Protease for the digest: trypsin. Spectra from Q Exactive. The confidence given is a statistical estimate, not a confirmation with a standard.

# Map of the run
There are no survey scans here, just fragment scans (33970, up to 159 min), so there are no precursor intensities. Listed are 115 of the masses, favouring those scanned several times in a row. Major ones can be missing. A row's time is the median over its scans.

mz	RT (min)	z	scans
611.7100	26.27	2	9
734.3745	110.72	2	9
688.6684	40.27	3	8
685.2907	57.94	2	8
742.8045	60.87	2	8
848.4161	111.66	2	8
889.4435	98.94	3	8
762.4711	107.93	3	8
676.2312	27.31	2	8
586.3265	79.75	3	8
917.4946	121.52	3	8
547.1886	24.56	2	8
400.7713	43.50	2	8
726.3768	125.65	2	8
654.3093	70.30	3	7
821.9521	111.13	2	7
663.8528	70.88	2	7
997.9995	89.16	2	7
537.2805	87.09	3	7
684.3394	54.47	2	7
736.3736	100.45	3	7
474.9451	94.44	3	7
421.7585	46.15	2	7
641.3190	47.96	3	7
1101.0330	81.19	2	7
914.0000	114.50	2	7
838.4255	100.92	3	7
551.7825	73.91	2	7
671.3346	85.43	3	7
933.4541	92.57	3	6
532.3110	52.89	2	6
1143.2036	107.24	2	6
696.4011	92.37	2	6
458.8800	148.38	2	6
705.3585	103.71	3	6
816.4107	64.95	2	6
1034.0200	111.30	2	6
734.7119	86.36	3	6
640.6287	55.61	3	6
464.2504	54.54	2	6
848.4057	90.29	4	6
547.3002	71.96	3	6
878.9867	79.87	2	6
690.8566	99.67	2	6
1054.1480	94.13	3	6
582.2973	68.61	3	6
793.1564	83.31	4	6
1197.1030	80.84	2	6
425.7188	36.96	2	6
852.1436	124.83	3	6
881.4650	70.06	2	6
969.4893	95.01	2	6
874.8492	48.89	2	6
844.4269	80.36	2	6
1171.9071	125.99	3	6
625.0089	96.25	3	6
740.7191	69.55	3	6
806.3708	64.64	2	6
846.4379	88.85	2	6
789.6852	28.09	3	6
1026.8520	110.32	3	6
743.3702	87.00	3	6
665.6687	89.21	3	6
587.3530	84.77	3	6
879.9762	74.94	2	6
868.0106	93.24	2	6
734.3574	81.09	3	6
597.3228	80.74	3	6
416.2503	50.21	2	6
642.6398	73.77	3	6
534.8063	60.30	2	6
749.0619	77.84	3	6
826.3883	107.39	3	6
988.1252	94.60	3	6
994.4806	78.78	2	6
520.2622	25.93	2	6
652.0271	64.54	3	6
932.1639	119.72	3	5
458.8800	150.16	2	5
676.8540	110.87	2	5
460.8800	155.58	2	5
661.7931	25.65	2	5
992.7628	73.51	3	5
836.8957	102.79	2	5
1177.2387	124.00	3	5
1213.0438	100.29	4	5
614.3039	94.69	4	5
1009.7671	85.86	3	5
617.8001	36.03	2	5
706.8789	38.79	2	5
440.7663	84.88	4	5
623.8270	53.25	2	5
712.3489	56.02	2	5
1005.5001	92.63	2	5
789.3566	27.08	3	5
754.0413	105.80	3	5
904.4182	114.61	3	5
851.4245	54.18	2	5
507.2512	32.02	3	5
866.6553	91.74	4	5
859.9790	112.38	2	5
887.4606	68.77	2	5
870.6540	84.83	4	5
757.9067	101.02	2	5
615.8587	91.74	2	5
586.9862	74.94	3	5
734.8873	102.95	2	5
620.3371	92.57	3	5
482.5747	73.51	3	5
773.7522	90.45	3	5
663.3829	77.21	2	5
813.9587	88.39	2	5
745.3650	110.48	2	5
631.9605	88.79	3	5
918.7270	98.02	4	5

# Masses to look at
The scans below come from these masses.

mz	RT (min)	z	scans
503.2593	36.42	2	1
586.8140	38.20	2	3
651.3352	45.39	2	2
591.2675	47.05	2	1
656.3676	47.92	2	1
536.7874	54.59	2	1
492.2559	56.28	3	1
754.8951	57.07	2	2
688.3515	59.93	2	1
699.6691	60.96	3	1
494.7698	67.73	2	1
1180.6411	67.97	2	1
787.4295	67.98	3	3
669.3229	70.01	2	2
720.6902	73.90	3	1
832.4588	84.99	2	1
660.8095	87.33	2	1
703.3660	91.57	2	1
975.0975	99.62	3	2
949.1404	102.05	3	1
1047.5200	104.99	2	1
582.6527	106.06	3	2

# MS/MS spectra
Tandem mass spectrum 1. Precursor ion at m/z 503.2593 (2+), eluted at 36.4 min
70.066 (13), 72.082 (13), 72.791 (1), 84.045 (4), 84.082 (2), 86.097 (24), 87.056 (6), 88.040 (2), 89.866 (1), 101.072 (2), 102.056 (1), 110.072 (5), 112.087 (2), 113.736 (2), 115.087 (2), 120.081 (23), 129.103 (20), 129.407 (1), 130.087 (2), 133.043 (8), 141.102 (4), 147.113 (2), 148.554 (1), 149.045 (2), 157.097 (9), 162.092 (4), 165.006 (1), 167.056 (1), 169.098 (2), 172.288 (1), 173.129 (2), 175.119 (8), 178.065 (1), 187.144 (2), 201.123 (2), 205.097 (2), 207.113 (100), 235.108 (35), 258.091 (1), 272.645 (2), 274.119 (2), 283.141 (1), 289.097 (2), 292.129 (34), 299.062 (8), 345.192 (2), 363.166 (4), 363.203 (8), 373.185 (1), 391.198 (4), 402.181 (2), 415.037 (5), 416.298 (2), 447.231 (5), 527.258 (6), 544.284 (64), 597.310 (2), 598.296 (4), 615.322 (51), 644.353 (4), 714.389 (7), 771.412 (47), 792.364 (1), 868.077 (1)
Shortlist: {"SFGVAPGQSR": "very high"}
Fragment annotation: a2 at 207.113; y5 at 544.284; y6 at 615.322; y8 at 771.412; b2 at 235.108; b3 at 292.129; immonium F at 120.081; internal-GV-CO at 129.103; immonium P at 70.066; immonium V at 72.082; internal-GV at 157.097; a4 at 363.203; y1 at 175.119; y7 at 714.389; y5-NH3 at 527.258; y4 at 447.231; immonium Q-NH3 at 84.045; b4 at 391.198; internal-AP-CO at 141.102; b7-H2O at 598.296; immonium Q at 101.072; y6-H2O at 597.310; internal-FG at 205.097; b3-H2O at 274.119; internal-AP at 169.098; y5++ at 272.645; immonium R-NH3 at 112.087; internal-PGQ at 283.141; b4-H2O at 373.185

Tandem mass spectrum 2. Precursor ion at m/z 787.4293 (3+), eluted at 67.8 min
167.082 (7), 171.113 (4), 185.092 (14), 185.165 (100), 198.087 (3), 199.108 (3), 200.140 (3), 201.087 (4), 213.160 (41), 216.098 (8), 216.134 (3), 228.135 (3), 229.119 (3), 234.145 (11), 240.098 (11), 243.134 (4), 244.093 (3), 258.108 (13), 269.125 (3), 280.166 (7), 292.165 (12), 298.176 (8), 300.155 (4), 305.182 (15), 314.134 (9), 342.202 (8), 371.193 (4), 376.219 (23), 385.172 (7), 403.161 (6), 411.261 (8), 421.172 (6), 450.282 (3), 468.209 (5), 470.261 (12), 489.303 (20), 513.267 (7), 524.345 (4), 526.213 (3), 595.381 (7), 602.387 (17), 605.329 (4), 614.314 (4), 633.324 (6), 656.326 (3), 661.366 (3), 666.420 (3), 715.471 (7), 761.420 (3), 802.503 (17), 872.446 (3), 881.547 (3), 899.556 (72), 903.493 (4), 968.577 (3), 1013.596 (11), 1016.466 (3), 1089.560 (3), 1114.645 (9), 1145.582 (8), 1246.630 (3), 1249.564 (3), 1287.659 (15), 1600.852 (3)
Shortlist: {"VIEQYKPTDATTNPSLLLAASK": "very high"}
Fragment annotation: a2 at 185.165; y9 at 899.556; b2 at 213.160; y4 at 376.219; y5 at 489.303; y6 at 602.387; y8 at 802.503; y3 at 305.182; internal-PS at 185.092; internal-EQ at 258.108; internal-YK at 292.165; b4 at 470.261; y2 at 234.145; y10 at 1013.596; internal-EQ-H2O at 240.098; internal-PTD at 314.134; y11 at 1114.645; b3 at 342.202; internal-TN at 216.098; internal-PSL at 298.176; b10 at 1145.582; internal-PSLL at 411.261; internal-PSLLLA at 595.381; internal-PS-H2O at 167.082; y7 at 715.471; internal-PSL-H2O at 280.166; internal-PTDA at 385.172; internal-EQY at 421.172; b5 at 633.324; internal-EQY-H2O at 403.161; internal-PSLLL at 524.345; internal-PT-CO at 171.113; internal-IE at 243.134; a5 at 605.329; internal-IEQ at 371.193; y2-H2O at 216.134; internal-PT at 199.108; y9++ at 450.282; internal-TN-H2O at 198.087; b6 at 761.420; y9-H2O at 881.547; b11 at 1246.630

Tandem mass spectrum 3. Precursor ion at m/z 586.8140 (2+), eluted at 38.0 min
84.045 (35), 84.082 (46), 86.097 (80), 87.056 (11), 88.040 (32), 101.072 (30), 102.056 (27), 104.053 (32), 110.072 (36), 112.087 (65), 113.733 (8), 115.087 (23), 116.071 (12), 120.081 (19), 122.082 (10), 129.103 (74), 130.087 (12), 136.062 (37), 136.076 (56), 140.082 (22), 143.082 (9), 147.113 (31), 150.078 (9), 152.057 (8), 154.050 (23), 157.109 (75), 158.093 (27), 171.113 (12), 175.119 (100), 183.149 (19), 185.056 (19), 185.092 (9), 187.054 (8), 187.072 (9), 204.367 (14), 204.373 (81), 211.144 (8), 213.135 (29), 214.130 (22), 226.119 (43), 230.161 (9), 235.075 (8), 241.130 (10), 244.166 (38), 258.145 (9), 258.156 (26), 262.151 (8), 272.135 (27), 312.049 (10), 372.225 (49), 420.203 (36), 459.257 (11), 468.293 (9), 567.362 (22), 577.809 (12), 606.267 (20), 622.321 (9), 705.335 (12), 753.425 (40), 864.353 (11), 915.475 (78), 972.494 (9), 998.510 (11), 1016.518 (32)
Shortlist: {"RTPLVGEMNR": "very high"}
Fragment annotation: y1 at 175.119; immonium L/I at 86.097; y8 at 915.475; y1-H2O at 157.109; immonium R-NH3 at 112.087; b7 at 753.425; y3 at 420.203; immonium E-H2O at 84.045; y9 at 1016.518; immonium M at 104.053; immonium E at 102.056; y1-NH3 at 158.093; y2-NH3 at 272.135; b2 at 258.156; b5 at 567.362; y5 at 606.267; p-H2O++ at 577.809; y6 at 705.335; immonium N at 87.056; b9 at 998.510; b2-NH3 at 241.130; b4 at 468.293; a2 at 230.161

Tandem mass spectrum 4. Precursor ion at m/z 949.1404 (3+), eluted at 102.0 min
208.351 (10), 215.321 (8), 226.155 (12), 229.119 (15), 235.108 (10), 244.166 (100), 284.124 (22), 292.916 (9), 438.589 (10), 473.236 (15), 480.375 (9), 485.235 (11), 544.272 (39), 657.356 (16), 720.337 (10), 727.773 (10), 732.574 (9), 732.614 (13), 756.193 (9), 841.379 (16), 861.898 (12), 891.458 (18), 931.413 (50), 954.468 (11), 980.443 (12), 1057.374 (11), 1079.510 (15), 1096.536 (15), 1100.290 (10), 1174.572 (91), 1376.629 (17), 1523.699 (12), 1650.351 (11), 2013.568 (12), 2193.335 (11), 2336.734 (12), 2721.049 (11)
Shortlist: no confident match

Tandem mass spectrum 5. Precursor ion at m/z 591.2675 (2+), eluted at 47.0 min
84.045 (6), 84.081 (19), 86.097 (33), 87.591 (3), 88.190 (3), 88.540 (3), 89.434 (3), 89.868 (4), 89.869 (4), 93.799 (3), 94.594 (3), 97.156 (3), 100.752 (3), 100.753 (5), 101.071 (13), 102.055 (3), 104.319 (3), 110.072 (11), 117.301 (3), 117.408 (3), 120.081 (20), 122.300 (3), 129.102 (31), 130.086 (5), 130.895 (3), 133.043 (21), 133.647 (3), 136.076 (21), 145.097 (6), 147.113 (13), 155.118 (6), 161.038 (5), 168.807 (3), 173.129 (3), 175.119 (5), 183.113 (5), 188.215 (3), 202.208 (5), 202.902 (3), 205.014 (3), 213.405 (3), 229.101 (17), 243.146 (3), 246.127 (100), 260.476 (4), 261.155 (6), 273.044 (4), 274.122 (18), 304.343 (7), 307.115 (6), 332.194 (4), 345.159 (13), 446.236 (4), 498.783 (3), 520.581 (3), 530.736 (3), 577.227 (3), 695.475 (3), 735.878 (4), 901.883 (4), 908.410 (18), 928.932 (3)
Shortlist: {"C(+57.02)LADFENANK": "very high"}
Fragment annotation: a2 at 246.127; immonium L/I at 86.097; y1-H2O at 129.102; a1 at 133.043; immonium F at 120.081; immonium K-NH3 at 84.081; y8 at 908.410; b2 at 274.122; b3 at 345.159; y1 at 147.113; y2 at 261.155; immonium E-H2O at 84.045; y1-NH3 at 130.086; y4 at 446.236; y3 at 332.194; y2-H2O at 243.146; immonium E at 102.055

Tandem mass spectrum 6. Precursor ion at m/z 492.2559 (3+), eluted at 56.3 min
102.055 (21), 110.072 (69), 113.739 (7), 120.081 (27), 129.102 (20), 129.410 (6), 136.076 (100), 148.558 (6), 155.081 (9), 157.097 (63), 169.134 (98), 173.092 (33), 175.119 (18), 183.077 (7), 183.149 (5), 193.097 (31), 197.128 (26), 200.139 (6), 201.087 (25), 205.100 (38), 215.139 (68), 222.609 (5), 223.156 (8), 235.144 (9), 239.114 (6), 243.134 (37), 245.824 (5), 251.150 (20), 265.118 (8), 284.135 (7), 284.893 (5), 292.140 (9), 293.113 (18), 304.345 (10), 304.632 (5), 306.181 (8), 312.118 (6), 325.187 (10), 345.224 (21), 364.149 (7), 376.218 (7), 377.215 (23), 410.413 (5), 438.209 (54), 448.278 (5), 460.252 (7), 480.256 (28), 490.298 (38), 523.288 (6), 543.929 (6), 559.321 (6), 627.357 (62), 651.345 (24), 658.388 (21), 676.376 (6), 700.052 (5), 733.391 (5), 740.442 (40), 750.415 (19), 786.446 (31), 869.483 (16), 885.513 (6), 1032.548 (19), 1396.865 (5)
Shortlist: {"IEAEYEIHITTR": "very high"}
Fragment annotation: immonium Y at 136.076; immonium H at 110.072; a2 at 215.139; y5 at 627.357; y6 at 740.442; y4 at 490.298; b2 at 243.134; y3 at 377.215; immonium E at 102.055; y8 at 1032.548; y1 at 175.119; y7 at 869.483; internal-AEY at 364.149

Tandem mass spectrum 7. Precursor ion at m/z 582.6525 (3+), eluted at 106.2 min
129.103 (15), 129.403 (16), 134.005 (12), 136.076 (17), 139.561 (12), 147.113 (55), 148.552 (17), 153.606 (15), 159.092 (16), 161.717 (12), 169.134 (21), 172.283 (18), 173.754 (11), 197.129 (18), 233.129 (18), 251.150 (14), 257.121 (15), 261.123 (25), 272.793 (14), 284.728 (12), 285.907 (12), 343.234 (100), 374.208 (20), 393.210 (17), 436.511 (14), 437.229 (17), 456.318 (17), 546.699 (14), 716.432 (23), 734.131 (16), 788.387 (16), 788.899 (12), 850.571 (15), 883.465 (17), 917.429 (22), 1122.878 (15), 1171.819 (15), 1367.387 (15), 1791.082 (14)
Shortlist: {"WHLGFFELPYIPVK": "very high"}
Fragment annotation: y3 at 343.234; y1 at 147.113; y6 at 716.432; b7 at 917.429; internal-LPY at 374.208; b3 at 437.229; immonium Y at 136.076; y4 at 456.318; immonium W at 159.092; b6 at 788.387; y1-H2O at 129.103

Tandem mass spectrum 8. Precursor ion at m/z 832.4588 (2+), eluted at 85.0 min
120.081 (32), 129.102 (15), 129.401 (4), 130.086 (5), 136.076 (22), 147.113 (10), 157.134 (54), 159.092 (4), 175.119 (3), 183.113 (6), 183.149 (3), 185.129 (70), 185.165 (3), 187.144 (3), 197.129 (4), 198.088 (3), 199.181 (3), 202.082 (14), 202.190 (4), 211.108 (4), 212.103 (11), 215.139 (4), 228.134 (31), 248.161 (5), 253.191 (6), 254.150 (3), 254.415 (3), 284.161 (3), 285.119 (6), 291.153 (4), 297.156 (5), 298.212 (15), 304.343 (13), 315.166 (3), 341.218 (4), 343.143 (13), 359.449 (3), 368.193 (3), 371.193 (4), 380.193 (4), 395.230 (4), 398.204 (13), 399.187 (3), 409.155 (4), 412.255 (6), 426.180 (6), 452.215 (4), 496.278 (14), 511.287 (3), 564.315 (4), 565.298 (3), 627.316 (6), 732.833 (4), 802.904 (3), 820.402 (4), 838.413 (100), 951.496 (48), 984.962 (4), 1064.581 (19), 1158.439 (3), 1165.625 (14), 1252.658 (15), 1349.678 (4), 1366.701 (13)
Shortlist: {"AIINSTILPNMTFTK": "very high"}
Fragment annotation: y7 at 838.413; b2 at 185.129; a2 at 157.134; y8 at 951.496; immonium F at 120.081; internal-IN at 228.134; y9 at 1064.581; y1-H2O at 129.102; y11 at 1252.658; b3 at 298.212; internal-NS at 202.082; y4 at 496.278; y10 at 1165.625; y12 at 1366.701; internal-PNM at 343.143; internal-PN at 212.103; y1 at 147.113; b4 at 412.255; y5 at 627.316; y2 at 248.161; y1-NH3 at 130.086; internal-INS-H2O at 297.156; y7-H2O at 820.402; y12-NH3 at 1349.678; y3 at 395.230; internal-IIN at 341.218; internal-TI-H2O at 197.129; internal-TI at 215.139; internal-TI-CO at 187.144; internal-INS at 315.166

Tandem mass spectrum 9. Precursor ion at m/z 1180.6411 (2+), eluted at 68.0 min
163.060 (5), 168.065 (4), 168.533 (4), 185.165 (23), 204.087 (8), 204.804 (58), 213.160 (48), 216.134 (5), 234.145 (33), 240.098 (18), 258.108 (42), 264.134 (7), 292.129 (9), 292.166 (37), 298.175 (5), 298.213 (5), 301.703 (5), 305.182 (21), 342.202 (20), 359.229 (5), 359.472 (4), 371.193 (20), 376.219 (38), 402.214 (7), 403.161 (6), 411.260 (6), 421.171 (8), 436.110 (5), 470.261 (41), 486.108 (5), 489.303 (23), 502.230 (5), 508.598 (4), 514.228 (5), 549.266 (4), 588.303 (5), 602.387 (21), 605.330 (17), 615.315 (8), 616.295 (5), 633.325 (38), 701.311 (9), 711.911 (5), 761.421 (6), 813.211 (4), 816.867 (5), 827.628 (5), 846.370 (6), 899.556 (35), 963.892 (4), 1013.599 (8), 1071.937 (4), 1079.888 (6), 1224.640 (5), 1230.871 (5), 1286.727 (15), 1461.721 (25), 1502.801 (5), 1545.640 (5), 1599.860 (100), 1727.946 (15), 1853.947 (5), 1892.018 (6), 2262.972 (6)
Same neutral mass as scan 2, in a different charge state and at about the same time. The peaks in common include that scan's b6, y2, y3, y4, y5, y6, y9 and y10.
Shortlist: {"VIEQYKPTDATTNPSLLLAASK": "very high"}
Fragment annotation: y16 at 1599.860; b2 at 213.160; internal-EQ at 258.108; b4 at 470.261; y4 at 376.219; b5 at 633.325; internal-YK at 292.166; y9 at 899.556; y2 at 234.145; b13 at 1461.721; a2 at 185.165; y5 at 489.303; y6 at 602.387; y3 at 305.182; internal-IEQ at 371.193; b3 at 342.202; internal-EQ-H2O at 240.098; a5 at 605.330; y17 at 1727.946; y13 at 1286.727; internal-QY at 292.129; internal-EQY at 421.171; y10 at 1013.599; b5-H2O at 615.315; internal-QY-CO at 264.134; b6 at 761.421; internal-EQY-H2O at 403.161; internal-PSLL at 411.260; y15 at 1502.801; internal-LLA at 298.213; internal-PSL at 298.175; b5-NH3 at 616.295; y2-H2O at 216.134; internal-EQYK at 549.266

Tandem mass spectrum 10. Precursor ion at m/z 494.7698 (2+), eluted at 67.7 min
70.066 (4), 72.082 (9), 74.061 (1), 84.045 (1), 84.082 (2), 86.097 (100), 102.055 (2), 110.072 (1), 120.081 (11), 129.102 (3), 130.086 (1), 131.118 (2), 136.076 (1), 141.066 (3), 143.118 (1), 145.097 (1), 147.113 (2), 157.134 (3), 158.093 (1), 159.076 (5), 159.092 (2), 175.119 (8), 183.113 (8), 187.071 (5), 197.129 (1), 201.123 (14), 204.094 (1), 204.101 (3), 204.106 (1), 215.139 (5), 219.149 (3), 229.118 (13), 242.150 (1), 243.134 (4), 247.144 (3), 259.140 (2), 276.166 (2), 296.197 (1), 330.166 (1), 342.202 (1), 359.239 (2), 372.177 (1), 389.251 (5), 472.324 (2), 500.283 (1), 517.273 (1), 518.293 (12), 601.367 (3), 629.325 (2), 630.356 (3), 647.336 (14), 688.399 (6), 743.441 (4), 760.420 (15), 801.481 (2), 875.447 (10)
Shortlist: {"LDLEELTR": "very high"}
Fragment annotation: immonium L/I at 86.097; y6 at 760.420; a2 at 201.123; y5 at 647.336; b2 at 229.118; y4 at 518.293; y7 at 875.447; y1 at 175.119; y3 at 389.251; internal-LT at 215.139; internal-LE at 243.134; immonium E at 102.055; y2 at 276.166; y5-H2O at 629.325; y2-NH3 at 259.140; y1-NH3 at 158.093; y4-H2O at 500.283; immonium E-H2O at 84.045; internal-LEE at 372.177; immonium T at 74.061; b3 at 342.202; internal-LT-H2O at 197.129

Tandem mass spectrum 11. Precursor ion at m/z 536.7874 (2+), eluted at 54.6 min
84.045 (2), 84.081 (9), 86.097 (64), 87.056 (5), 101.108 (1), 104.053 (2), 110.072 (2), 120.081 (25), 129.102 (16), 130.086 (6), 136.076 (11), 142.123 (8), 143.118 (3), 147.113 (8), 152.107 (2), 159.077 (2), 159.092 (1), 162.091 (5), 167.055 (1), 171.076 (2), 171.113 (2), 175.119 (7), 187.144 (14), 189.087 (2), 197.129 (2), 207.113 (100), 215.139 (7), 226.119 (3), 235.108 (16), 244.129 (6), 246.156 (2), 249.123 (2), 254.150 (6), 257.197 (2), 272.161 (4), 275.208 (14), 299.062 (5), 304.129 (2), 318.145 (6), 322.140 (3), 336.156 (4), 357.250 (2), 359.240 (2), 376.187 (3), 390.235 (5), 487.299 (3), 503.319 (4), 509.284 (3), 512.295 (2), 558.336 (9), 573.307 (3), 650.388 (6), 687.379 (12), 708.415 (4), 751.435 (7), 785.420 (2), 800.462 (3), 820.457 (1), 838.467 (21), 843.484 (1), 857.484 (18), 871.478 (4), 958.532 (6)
Shortlist: {"SFSTFLDKK": "very high"}
Fragment annotation: a2 at 207.113; immonium L/I at 86.097; immonium F at 120.081; y7 at 838.467; y1-H2O at 129.102; b2 at 235.108; y2 at 275.208; immonium K-NH3 at 84.081; y1 at 147.113; y6 at 751.435; y5 at 650.388; internal-FST-H2O at 318.145; internal-DK at 244.129; y1-NH3 at 130.086; y3 at 390.235; internal-FST at 336.156; y4 at 503.319; b3 at 322.140; internal-FLD at 376.187; b3-H2O at 304.129; internal-ST at 189.087; y2-H2O at 257.197; internal-TF at 249.123; internal-ST-H2O at 171.076; immonium K at 101.108; y7-H2O at 820.457
Probable second peptide in the scan: ITGLEAQLAR (2+, m/z 536.31): y1 at 175.119; b2 at 215.139; y2 at 246.156; b3 at 272.161; y3 at 359.240; y4 at 487.299; y5 at 558.336; y6 at 687.379; y7 at 800.462; y8 at 857.484; y9 at 958.532

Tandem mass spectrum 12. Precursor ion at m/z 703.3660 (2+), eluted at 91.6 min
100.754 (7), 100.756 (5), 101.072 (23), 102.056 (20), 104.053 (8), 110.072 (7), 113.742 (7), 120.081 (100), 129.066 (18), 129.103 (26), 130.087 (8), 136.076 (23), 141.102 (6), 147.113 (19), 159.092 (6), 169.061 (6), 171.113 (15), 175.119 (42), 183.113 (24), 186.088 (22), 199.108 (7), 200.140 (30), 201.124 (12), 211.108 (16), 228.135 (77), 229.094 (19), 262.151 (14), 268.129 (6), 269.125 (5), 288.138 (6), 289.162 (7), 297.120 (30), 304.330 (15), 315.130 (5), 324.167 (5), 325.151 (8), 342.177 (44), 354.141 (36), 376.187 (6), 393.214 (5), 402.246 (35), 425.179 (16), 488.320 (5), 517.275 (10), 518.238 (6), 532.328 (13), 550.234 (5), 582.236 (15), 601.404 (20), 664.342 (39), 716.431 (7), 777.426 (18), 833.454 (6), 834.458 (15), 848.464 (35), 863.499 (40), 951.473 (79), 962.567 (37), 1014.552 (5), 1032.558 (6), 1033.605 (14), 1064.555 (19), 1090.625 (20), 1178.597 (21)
Shortlist: {"LNNLCAIFDINR": "very high"}
Fragment annotation: immonium F at 120.081; y8 at 951.473; b2 at 228.135; b3 at 342.177; y1 at 175.119; y5 at 664.342; y3 at 402.246; y7 at 848.464; a2 at 200.140; y10 at 1178.597; internal-NN at 229.094; y9 at 1064.555; y6 at 777.426; b2-NH3 at 211.108; y4 at 517.275; b3-NH3 at 325.151; y2 at 289.162; internal-IFD at 376.187; internal-LCA at 288.138; b3-H2O at 324.167

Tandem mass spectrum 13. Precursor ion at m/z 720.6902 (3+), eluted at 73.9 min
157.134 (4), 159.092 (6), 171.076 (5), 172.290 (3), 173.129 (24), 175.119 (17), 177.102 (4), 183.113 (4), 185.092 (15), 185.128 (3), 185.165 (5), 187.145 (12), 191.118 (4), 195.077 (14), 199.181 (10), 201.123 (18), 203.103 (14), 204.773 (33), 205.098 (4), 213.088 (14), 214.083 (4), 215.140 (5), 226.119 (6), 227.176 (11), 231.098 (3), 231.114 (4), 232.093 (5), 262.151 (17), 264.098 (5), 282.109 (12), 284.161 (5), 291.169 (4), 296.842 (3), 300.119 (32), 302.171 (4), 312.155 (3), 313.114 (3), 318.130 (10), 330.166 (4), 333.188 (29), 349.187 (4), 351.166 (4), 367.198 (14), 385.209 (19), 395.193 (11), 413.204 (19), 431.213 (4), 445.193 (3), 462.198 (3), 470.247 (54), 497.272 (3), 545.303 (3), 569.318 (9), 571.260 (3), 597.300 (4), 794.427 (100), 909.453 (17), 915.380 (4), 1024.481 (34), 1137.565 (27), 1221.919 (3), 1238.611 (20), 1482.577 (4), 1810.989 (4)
Shortlist: {"ETSLLSSGFTLDDPQVHASR": "very high"}
Fragment annotation: y7 at 794.427; y4 at 470.247; y9 at 1024.481; b3-H2O at 300.119; y3 at 333.188; y10 at 1137.565; internal-SL-CO at 173.129; y11 at 1238.611; b4-H2O at 413.204; internal-SL at 201.123; y8 at 909.453; y1 at 175.119; y2 at 262.151; a2 at 203.103; b2-H2O at 213.088; internal-TL-CO at 187.145; internal-LL at 227.176; internal-LL-CO at 199.181; b3 at 318.130; y5 at 569.318; internal-PQ at 226.119; internal-TSL-H2O at 284.161; internal-TL at 215.140; internal-SSG at 232.093; internal-SSG-H2O at 214.083; b4 at 431.213; internal-GF-CO at 177.102; internal-GF at 205.098; y6++ at 349.187; internal-TLD at 330.166; internal-SL-H2O at 183.113; internal-TSL at 302.171; b2 at 231.098; internal-TLD-H2O at 312.155; internal-TLDD at 445.193

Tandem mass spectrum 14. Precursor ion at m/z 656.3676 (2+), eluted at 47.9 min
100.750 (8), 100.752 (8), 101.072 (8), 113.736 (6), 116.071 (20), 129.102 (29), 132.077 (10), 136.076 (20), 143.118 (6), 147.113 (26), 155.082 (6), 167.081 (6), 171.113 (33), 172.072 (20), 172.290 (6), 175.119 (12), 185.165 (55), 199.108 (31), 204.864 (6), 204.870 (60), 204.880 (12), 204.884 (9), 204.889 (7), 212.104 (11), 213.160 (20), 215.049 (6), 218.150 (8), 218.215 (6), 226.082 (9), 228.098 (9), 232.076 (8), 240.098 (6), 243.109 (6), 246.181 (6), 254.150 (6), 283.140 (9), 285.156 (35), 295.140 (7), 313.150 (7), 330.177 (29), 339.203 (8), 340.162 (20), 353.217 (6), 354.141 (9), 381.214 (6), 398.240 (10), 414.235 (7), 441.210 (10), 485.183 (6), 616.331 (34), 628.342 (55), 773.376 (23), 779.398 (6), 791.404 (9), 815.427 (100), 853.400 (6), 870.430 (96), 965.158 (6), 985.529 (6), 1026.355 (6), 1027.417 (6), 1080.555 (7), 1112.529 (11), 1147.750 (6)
Shortlist: {"LVNGLPGQSVEAK": "high"}
Fragment annotation: y8 at 815.427; a2 at 185.165; internal-NGL at 285.156; y1-H2O at 129.102; y1 at 147.113; b2 at 213.160; internal-PGQ at 283.140; y2 at 218.150; immonium Q at 101.072; y10 at 985.529

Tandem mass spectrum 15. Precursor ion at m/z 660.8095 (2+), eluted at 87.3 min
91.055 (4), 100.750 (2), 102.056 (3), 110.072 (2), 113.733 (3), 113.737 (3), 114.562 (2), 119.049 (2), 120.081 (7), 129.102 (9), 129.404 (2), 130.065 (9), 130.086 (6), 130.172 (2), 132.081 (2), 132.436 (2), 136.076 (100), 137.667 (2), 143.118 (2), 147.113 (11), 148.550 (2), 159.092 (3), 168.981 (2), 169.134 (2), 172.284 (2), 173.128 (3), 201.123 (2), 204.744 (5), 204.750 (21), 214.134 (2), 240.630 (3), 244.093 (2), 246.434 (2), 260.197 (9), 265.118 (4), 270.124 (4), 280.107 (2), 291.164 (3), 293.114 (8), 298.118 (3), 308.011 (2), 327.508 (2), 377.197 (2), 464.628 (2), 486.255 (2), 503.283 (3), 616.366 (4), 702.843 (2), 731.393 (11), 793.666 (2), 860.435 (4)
Shortlist: {"(-17.03)-QWYEDLNEIK": "very high"}
Fragment annotation: immonium Y at 136.076; y1 at 147.113; y6 at 731.393; y1-H2O at 129.102; y2 at 260.197; internal-YE at 293.114; y1-NH3 at 130.086; a2 at 270.124; y7 at 860.435; y5 at 616.366; internal-YE-CO at 265.118; y4 at 503.283; b2 at 298.118; immonium E at 102.056; immonium W at 159.092; internal-NE at 244.093; y4-NH3 at 486.255; b2-H2O at 280.107

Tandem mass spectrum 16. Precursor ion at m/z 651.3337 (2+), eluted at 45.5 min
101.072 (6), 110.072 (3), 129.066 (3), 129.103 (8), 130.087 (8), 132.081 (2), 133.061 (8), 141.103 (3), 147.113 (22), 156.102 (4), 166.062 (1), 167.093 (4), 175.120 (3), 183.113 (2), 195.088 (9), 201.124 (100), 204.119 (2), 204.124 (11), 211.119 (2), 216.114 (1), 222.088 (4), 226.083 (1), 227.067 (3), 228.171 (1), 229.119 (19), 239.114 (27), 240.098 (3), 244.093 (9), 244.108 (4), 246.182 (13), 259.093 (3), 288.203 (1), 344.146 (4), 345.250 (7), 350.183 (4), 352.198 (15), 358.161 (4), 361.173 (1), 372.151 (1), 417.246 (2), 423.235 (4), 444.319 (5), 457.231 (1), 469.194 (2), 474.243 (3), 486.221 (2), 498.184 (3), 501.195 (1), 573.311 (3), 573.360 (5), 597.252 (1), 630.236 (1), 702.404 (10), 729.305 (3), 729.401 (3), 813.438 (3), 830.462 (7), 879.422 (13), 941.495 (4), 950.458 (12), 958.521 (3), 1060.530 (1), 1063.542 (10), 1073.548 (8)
Shortlist: no confident match

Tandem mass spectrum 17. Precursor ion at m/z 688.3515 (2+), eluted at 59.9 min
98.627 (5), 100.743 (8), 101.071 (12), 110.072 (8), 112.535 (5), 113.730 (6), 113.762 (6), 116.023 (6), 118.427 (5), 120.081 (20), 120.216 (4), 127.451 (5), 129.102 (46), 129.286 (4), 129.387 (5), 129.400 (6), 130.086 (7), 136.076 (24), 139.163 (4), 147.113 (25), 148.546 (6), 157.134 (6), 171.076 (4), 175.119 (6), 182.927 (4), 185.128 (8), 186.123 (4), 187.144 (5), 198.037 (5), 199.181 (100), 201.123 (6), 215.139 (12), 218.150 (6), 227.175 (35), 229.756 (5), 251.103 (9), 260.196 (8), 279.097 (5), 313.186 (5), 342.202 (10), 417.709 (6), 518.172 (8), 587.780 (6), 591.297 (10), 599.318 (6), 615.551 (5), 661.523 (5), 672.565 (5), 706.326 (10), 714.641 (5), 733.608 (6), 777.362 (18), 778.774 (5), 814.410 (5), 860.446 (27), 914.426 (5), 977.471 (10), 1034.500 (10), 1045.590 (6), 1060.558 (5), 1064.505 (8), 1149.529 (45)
Shortlist: {"LLDSGLADTDDIK": "very high"}
Fragment annotation: a2 at 199.181; y1-H2O at 129.102; y11 at 1149.529; b2 at 227.175; y1 at 147.113; y7 at 777.362; y10 at 1034.500; y5 at 591.297; y6 at 706.326; b3 at 342.202; y2 at 260.196; y1-NH3 at 130.086
Probable second peptide in the scan: LAQSYSQYFAAK (2+, m/z 688.85): b2 at 185.128; y2 at 218.150; b3 at 313.186; y5 at 599.318; y7 at 814.410; y8 at 977.471; y9 at 1064.505

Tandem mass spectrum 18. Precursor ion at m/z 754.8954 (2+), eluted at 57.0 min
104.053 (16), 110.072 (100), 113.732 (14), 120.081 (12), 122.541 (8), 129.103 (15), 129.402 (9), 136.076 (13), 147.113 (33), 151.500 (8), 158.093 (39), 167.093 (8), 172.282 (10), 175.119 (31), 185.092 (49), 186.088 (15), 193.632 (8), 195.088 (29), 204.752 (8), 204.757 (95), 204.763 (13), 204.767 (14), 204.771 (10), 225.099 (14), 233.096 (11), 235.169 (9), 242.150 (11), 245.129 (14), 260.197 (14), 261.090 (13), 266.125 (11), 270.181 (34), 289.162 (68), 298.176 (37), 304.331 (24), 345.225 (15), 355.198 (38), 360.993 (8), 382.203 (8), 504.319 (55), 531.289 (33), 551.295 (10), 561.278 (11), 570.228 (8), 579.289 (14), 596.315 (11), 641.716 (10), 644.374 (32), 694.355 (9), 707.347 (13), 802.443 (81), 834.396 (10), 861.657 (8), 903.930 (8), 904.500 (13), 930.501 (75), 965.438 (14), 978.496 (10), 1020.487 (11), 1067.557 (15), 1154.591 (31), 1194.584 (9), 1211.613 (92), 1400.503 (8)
Shortlist: {"(+42.01)-AALGSHQSALLENR": "very high"}
Fragment annotation: immonium H at 110.072; y11 at 1211.613; y7 at 802.443; y8 at 930.501; y2 at 289.162; b2 at 185.092; y1-NH3 at 158.093; b4 at 355.198; b3 at 298.176; a3 at 270.181; y4 at 531.289; y5 at 644.374; y10 at 1154.591; y1 at 175.119; y9 at 1067.557; b6 at 579.289; internal-SH at 225.099; b7 at 707.347; internal-HQ at 266.125; internal-ALG at 242.150; b6-H2O at 561.278; b10 at 978.496; a6 at 551.295; y11-NH3 at 1194.584

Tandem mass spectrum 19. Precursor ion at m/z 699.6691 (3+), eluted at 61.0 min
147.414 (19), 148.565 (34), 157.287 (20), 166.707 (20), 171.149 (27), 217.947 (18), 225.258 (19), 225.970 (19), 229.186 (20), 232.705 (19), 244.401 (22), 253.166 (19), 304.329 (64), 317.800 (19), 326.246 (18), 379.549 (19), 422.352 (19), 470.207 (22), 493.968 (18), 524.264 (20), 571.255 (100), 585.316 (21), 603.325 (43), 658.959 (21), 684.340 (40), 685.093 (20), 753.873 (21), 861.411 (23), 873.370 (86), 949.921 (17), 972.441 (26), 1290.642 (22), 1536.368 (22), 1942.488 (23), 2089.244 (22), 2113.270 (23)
Shortlist: {"SQERENEVQAELLTC(+57.02)YK": "high"}
Fragment annotation: y4 at 571.255; b7 at 873.370; y5 at 684.340; b8 at 972.441; y3 at 470.207

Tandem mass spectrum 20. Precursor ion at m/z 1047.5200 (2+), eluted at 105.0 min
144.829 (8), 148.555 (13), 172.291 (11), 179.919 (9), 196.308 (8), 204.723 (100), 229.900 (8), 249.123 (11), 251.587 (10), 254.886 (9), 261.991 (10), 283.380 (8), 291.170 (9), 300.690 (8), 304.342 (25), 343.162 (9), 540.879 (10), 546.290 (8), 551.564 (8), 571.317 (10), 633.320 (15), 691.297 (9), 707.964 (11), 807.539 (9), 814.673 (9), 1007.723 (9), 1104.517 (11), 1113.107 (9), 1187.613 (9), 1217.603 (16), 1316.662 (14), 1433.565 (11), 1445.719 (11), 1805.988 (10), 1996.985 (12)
Shortlist: {"FTTDLAEVIQDVESNADVK": "high"}
Fragment annotation: y11 at 1217.603; y6 at 633.320; y12 at 1316.662; y13 at 1445.719; b2 at 249.123; y10 at 1104.517; y5 at 546.290

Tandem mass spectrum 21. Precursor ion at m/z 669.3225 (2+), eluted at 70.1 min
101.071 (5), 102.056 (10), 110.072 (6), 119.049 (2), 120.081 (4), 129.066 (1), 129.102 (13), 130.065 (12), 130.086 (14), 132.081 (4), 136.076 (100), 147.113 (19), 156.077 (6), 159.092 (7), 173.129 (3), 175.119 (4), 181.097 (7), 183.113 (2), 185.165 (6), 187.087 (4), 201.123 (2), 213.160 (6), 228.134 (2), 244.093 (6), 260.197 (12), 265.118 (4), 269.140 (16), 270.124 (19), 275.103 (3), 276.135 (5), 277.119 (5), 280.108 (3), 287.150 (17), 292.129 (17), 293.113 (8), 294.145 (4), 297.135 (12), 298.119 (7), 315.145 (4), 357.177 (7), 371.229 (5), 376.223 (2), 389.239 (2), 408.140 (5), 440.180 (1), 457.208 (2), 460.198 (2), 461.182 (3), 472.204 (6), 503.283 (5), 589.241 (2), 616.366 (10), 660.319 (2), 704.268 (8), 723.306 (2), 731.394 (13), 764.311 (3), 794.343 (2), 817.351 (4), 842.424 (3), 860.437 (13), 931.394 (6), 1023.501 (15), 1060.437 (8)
Compared with scan 15, the neutral mass is about 17.03 Da heavier. The peaks in common include scan 15's y1, y2, y4, y5, y6 and y7. Moved by the same mass: scan 15's b2 to 315.145.
Shortlist: {"QWYEDLNEIK": "very high"}
Fragment annotation: immonium Y at 136.076; y1 at 147.113; a2 at 287.150; y8 at 1023.501; y1-NH3 at 130.086; y1-H2O at 129.102; y6 at 731.394; y7 at 860.437; y2 at 260.197; b2-H2O at 297.135; immonium E at 102.056; y5 at 616.366; b8-H2O at 1060.437; b5-H2O at 704.268; internal-YE at 293.113; immonium W at 159.092; internal-LNE at 357.177; b2-NH3 at 298.119; internal-NE at 244.093; internal-EDLN at 472.204; b7-H2O at 931.394; y3-H2O at 371.229; y4 at 503.283; a1 at 101.071; internal-YED at 408.140; b6-H2O at 817.351; internal-YE-CO at 265.118; b2 at 315.145; internal-YE-H2O at 275.103; b3-NH3 at 461.182; y7-H2O at 842.424; y3 at 389.239; internal-LN at 228.134; b4-H2O at 589.241; p-H2O++ at 660.319; b3-H2O at 460.198

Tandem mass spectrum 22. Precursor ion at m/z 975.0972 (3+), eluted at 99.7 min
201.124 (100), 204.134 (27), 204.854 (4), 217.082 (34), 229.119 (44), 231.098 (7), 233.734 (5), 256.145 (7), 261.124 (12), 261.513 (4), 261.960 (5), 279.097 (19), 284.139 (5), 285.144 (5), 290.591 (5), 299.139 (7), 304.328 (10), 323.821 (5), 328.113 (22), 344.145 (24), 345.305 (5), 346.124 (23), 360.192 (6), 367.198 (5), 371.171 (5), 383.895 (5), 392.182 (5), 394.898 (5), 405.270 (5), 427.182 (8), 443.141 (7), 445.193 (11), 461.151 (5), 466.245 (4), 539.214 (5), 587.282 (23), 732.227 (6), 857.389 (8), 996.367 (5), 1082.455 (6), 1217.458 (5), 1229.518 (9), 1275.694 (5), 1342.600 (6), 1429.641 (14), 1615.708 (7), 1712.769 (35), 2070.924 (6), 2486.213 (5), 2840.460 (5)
Shortlist: {"DLDTEDYYPVPWSLFHENDYGYGK": "very high"}
Fragment annotation: a2 at 201.124; b2 at 229.119; y14 at 1712.769; internal-DT at 217.082; y2 at 204.134; b3 at 344.145; y5 at 587.282; internal-DTE at 346.124; internal-DTE-H2O at 328.113; internal-DY at 279.097; y12 at 1429.641; internal-YP at 261.124; b4 at 445.193; y10 at 1229.518; b4-H2O at 427.182; internal-PW-CO at 256.145; y13 at 1615.708; internal-TE at 231.098; y9 at 1082.455; y11 at 1342.600; internal-YPV at 360.192; internal-PWS at 371.171; internal-DYYP at 539.214; y3 at 367.198; internal-DTED at 461.151; internal-PW at 284.139

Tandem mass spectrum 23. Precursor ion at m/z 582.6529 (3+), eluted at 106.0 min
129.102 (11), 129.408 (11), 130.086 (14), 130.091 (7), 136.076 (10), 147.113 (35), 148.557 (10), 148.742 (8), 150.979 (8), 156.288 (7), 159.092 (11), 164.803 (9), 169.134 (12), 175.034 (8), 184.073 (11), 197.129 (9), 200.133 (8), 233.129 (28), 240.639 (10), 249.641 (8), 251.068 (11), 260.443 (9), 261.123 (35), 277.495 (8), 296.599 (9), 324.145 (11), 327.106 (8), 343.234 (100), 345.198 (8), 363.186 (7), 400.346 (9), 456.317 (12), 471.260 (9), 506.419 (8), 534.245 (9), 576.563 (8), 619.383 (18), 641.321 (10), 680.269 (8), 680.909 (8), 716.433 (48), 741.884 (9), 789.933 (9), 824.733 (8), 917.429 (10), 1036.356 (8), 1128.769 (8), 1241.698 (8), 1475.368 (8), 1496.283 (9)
The same precursor as scan 7 and at about the same time. Recurring here: scan 7's b7, y1, y3, y4 and y6.
Shortlist: {"WHLGFFELPYIPVK": "very high"}
Fragment annotation: y3 at 343.234; y6 at 716.433; y1 at 147.113; internal-PY at 261.123; internal-PY-CO at 233.129; y5 at 619.383; y1-NH3 at 130.086; y4 at 456.317; internal-PV-CO at 169.134; b2 at 324.145; immonium W at 159.092; y1-H2O at 129.102; immonium Y at 136.076; b5 at 641.321; b7 at 917.429; internal-PYIP at 471.260; b12-H2O++ at 741.884; internal-PV at 197.129

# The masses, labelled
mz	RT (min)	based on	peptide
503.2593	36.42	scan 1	SFGVAPGQSR
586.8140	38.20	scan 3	RTPLVGEMNR
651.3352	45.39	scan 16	unknown
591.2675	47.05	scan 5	C(+57.02)LADFENANK
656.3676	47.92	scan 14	LVNGLPGQSVEAK
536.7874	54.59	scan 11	SFSTFLDKK
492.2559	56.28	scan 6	IEAEYEIHITTR
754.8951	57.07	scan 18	(+42.01)-AALGSHQSALLENR
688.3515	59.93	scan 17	LLDSGLADTDDIK
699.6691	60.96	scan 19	SQERENEVQAELLTC(+57.02)YK
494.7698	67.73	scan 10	LDLEELTR
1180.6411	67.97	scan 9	VIEQYKPTDATTNPSLLLAASK
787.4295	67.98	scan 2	VIEQYKPTDATTNPSLLLAASK
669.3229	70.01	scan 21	QWYEDLNEIK
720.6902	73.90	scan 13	ETSLLSSGFTLDDPQVHASR
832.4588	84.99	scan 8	AIINSTILPNMTFTK
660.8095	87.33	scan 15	(-17.03)-QWYEDLNEIK
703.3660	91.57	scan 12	LNNLCAIFDINR
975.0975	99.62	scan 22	DLDTEDYYPVPWSLFHENDYGYGK
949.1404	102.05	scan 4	unknown
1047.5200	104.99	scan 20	FTTDLAEVIQDVESNADVK
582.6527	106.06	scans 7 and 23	WHLGFFELPYIPVK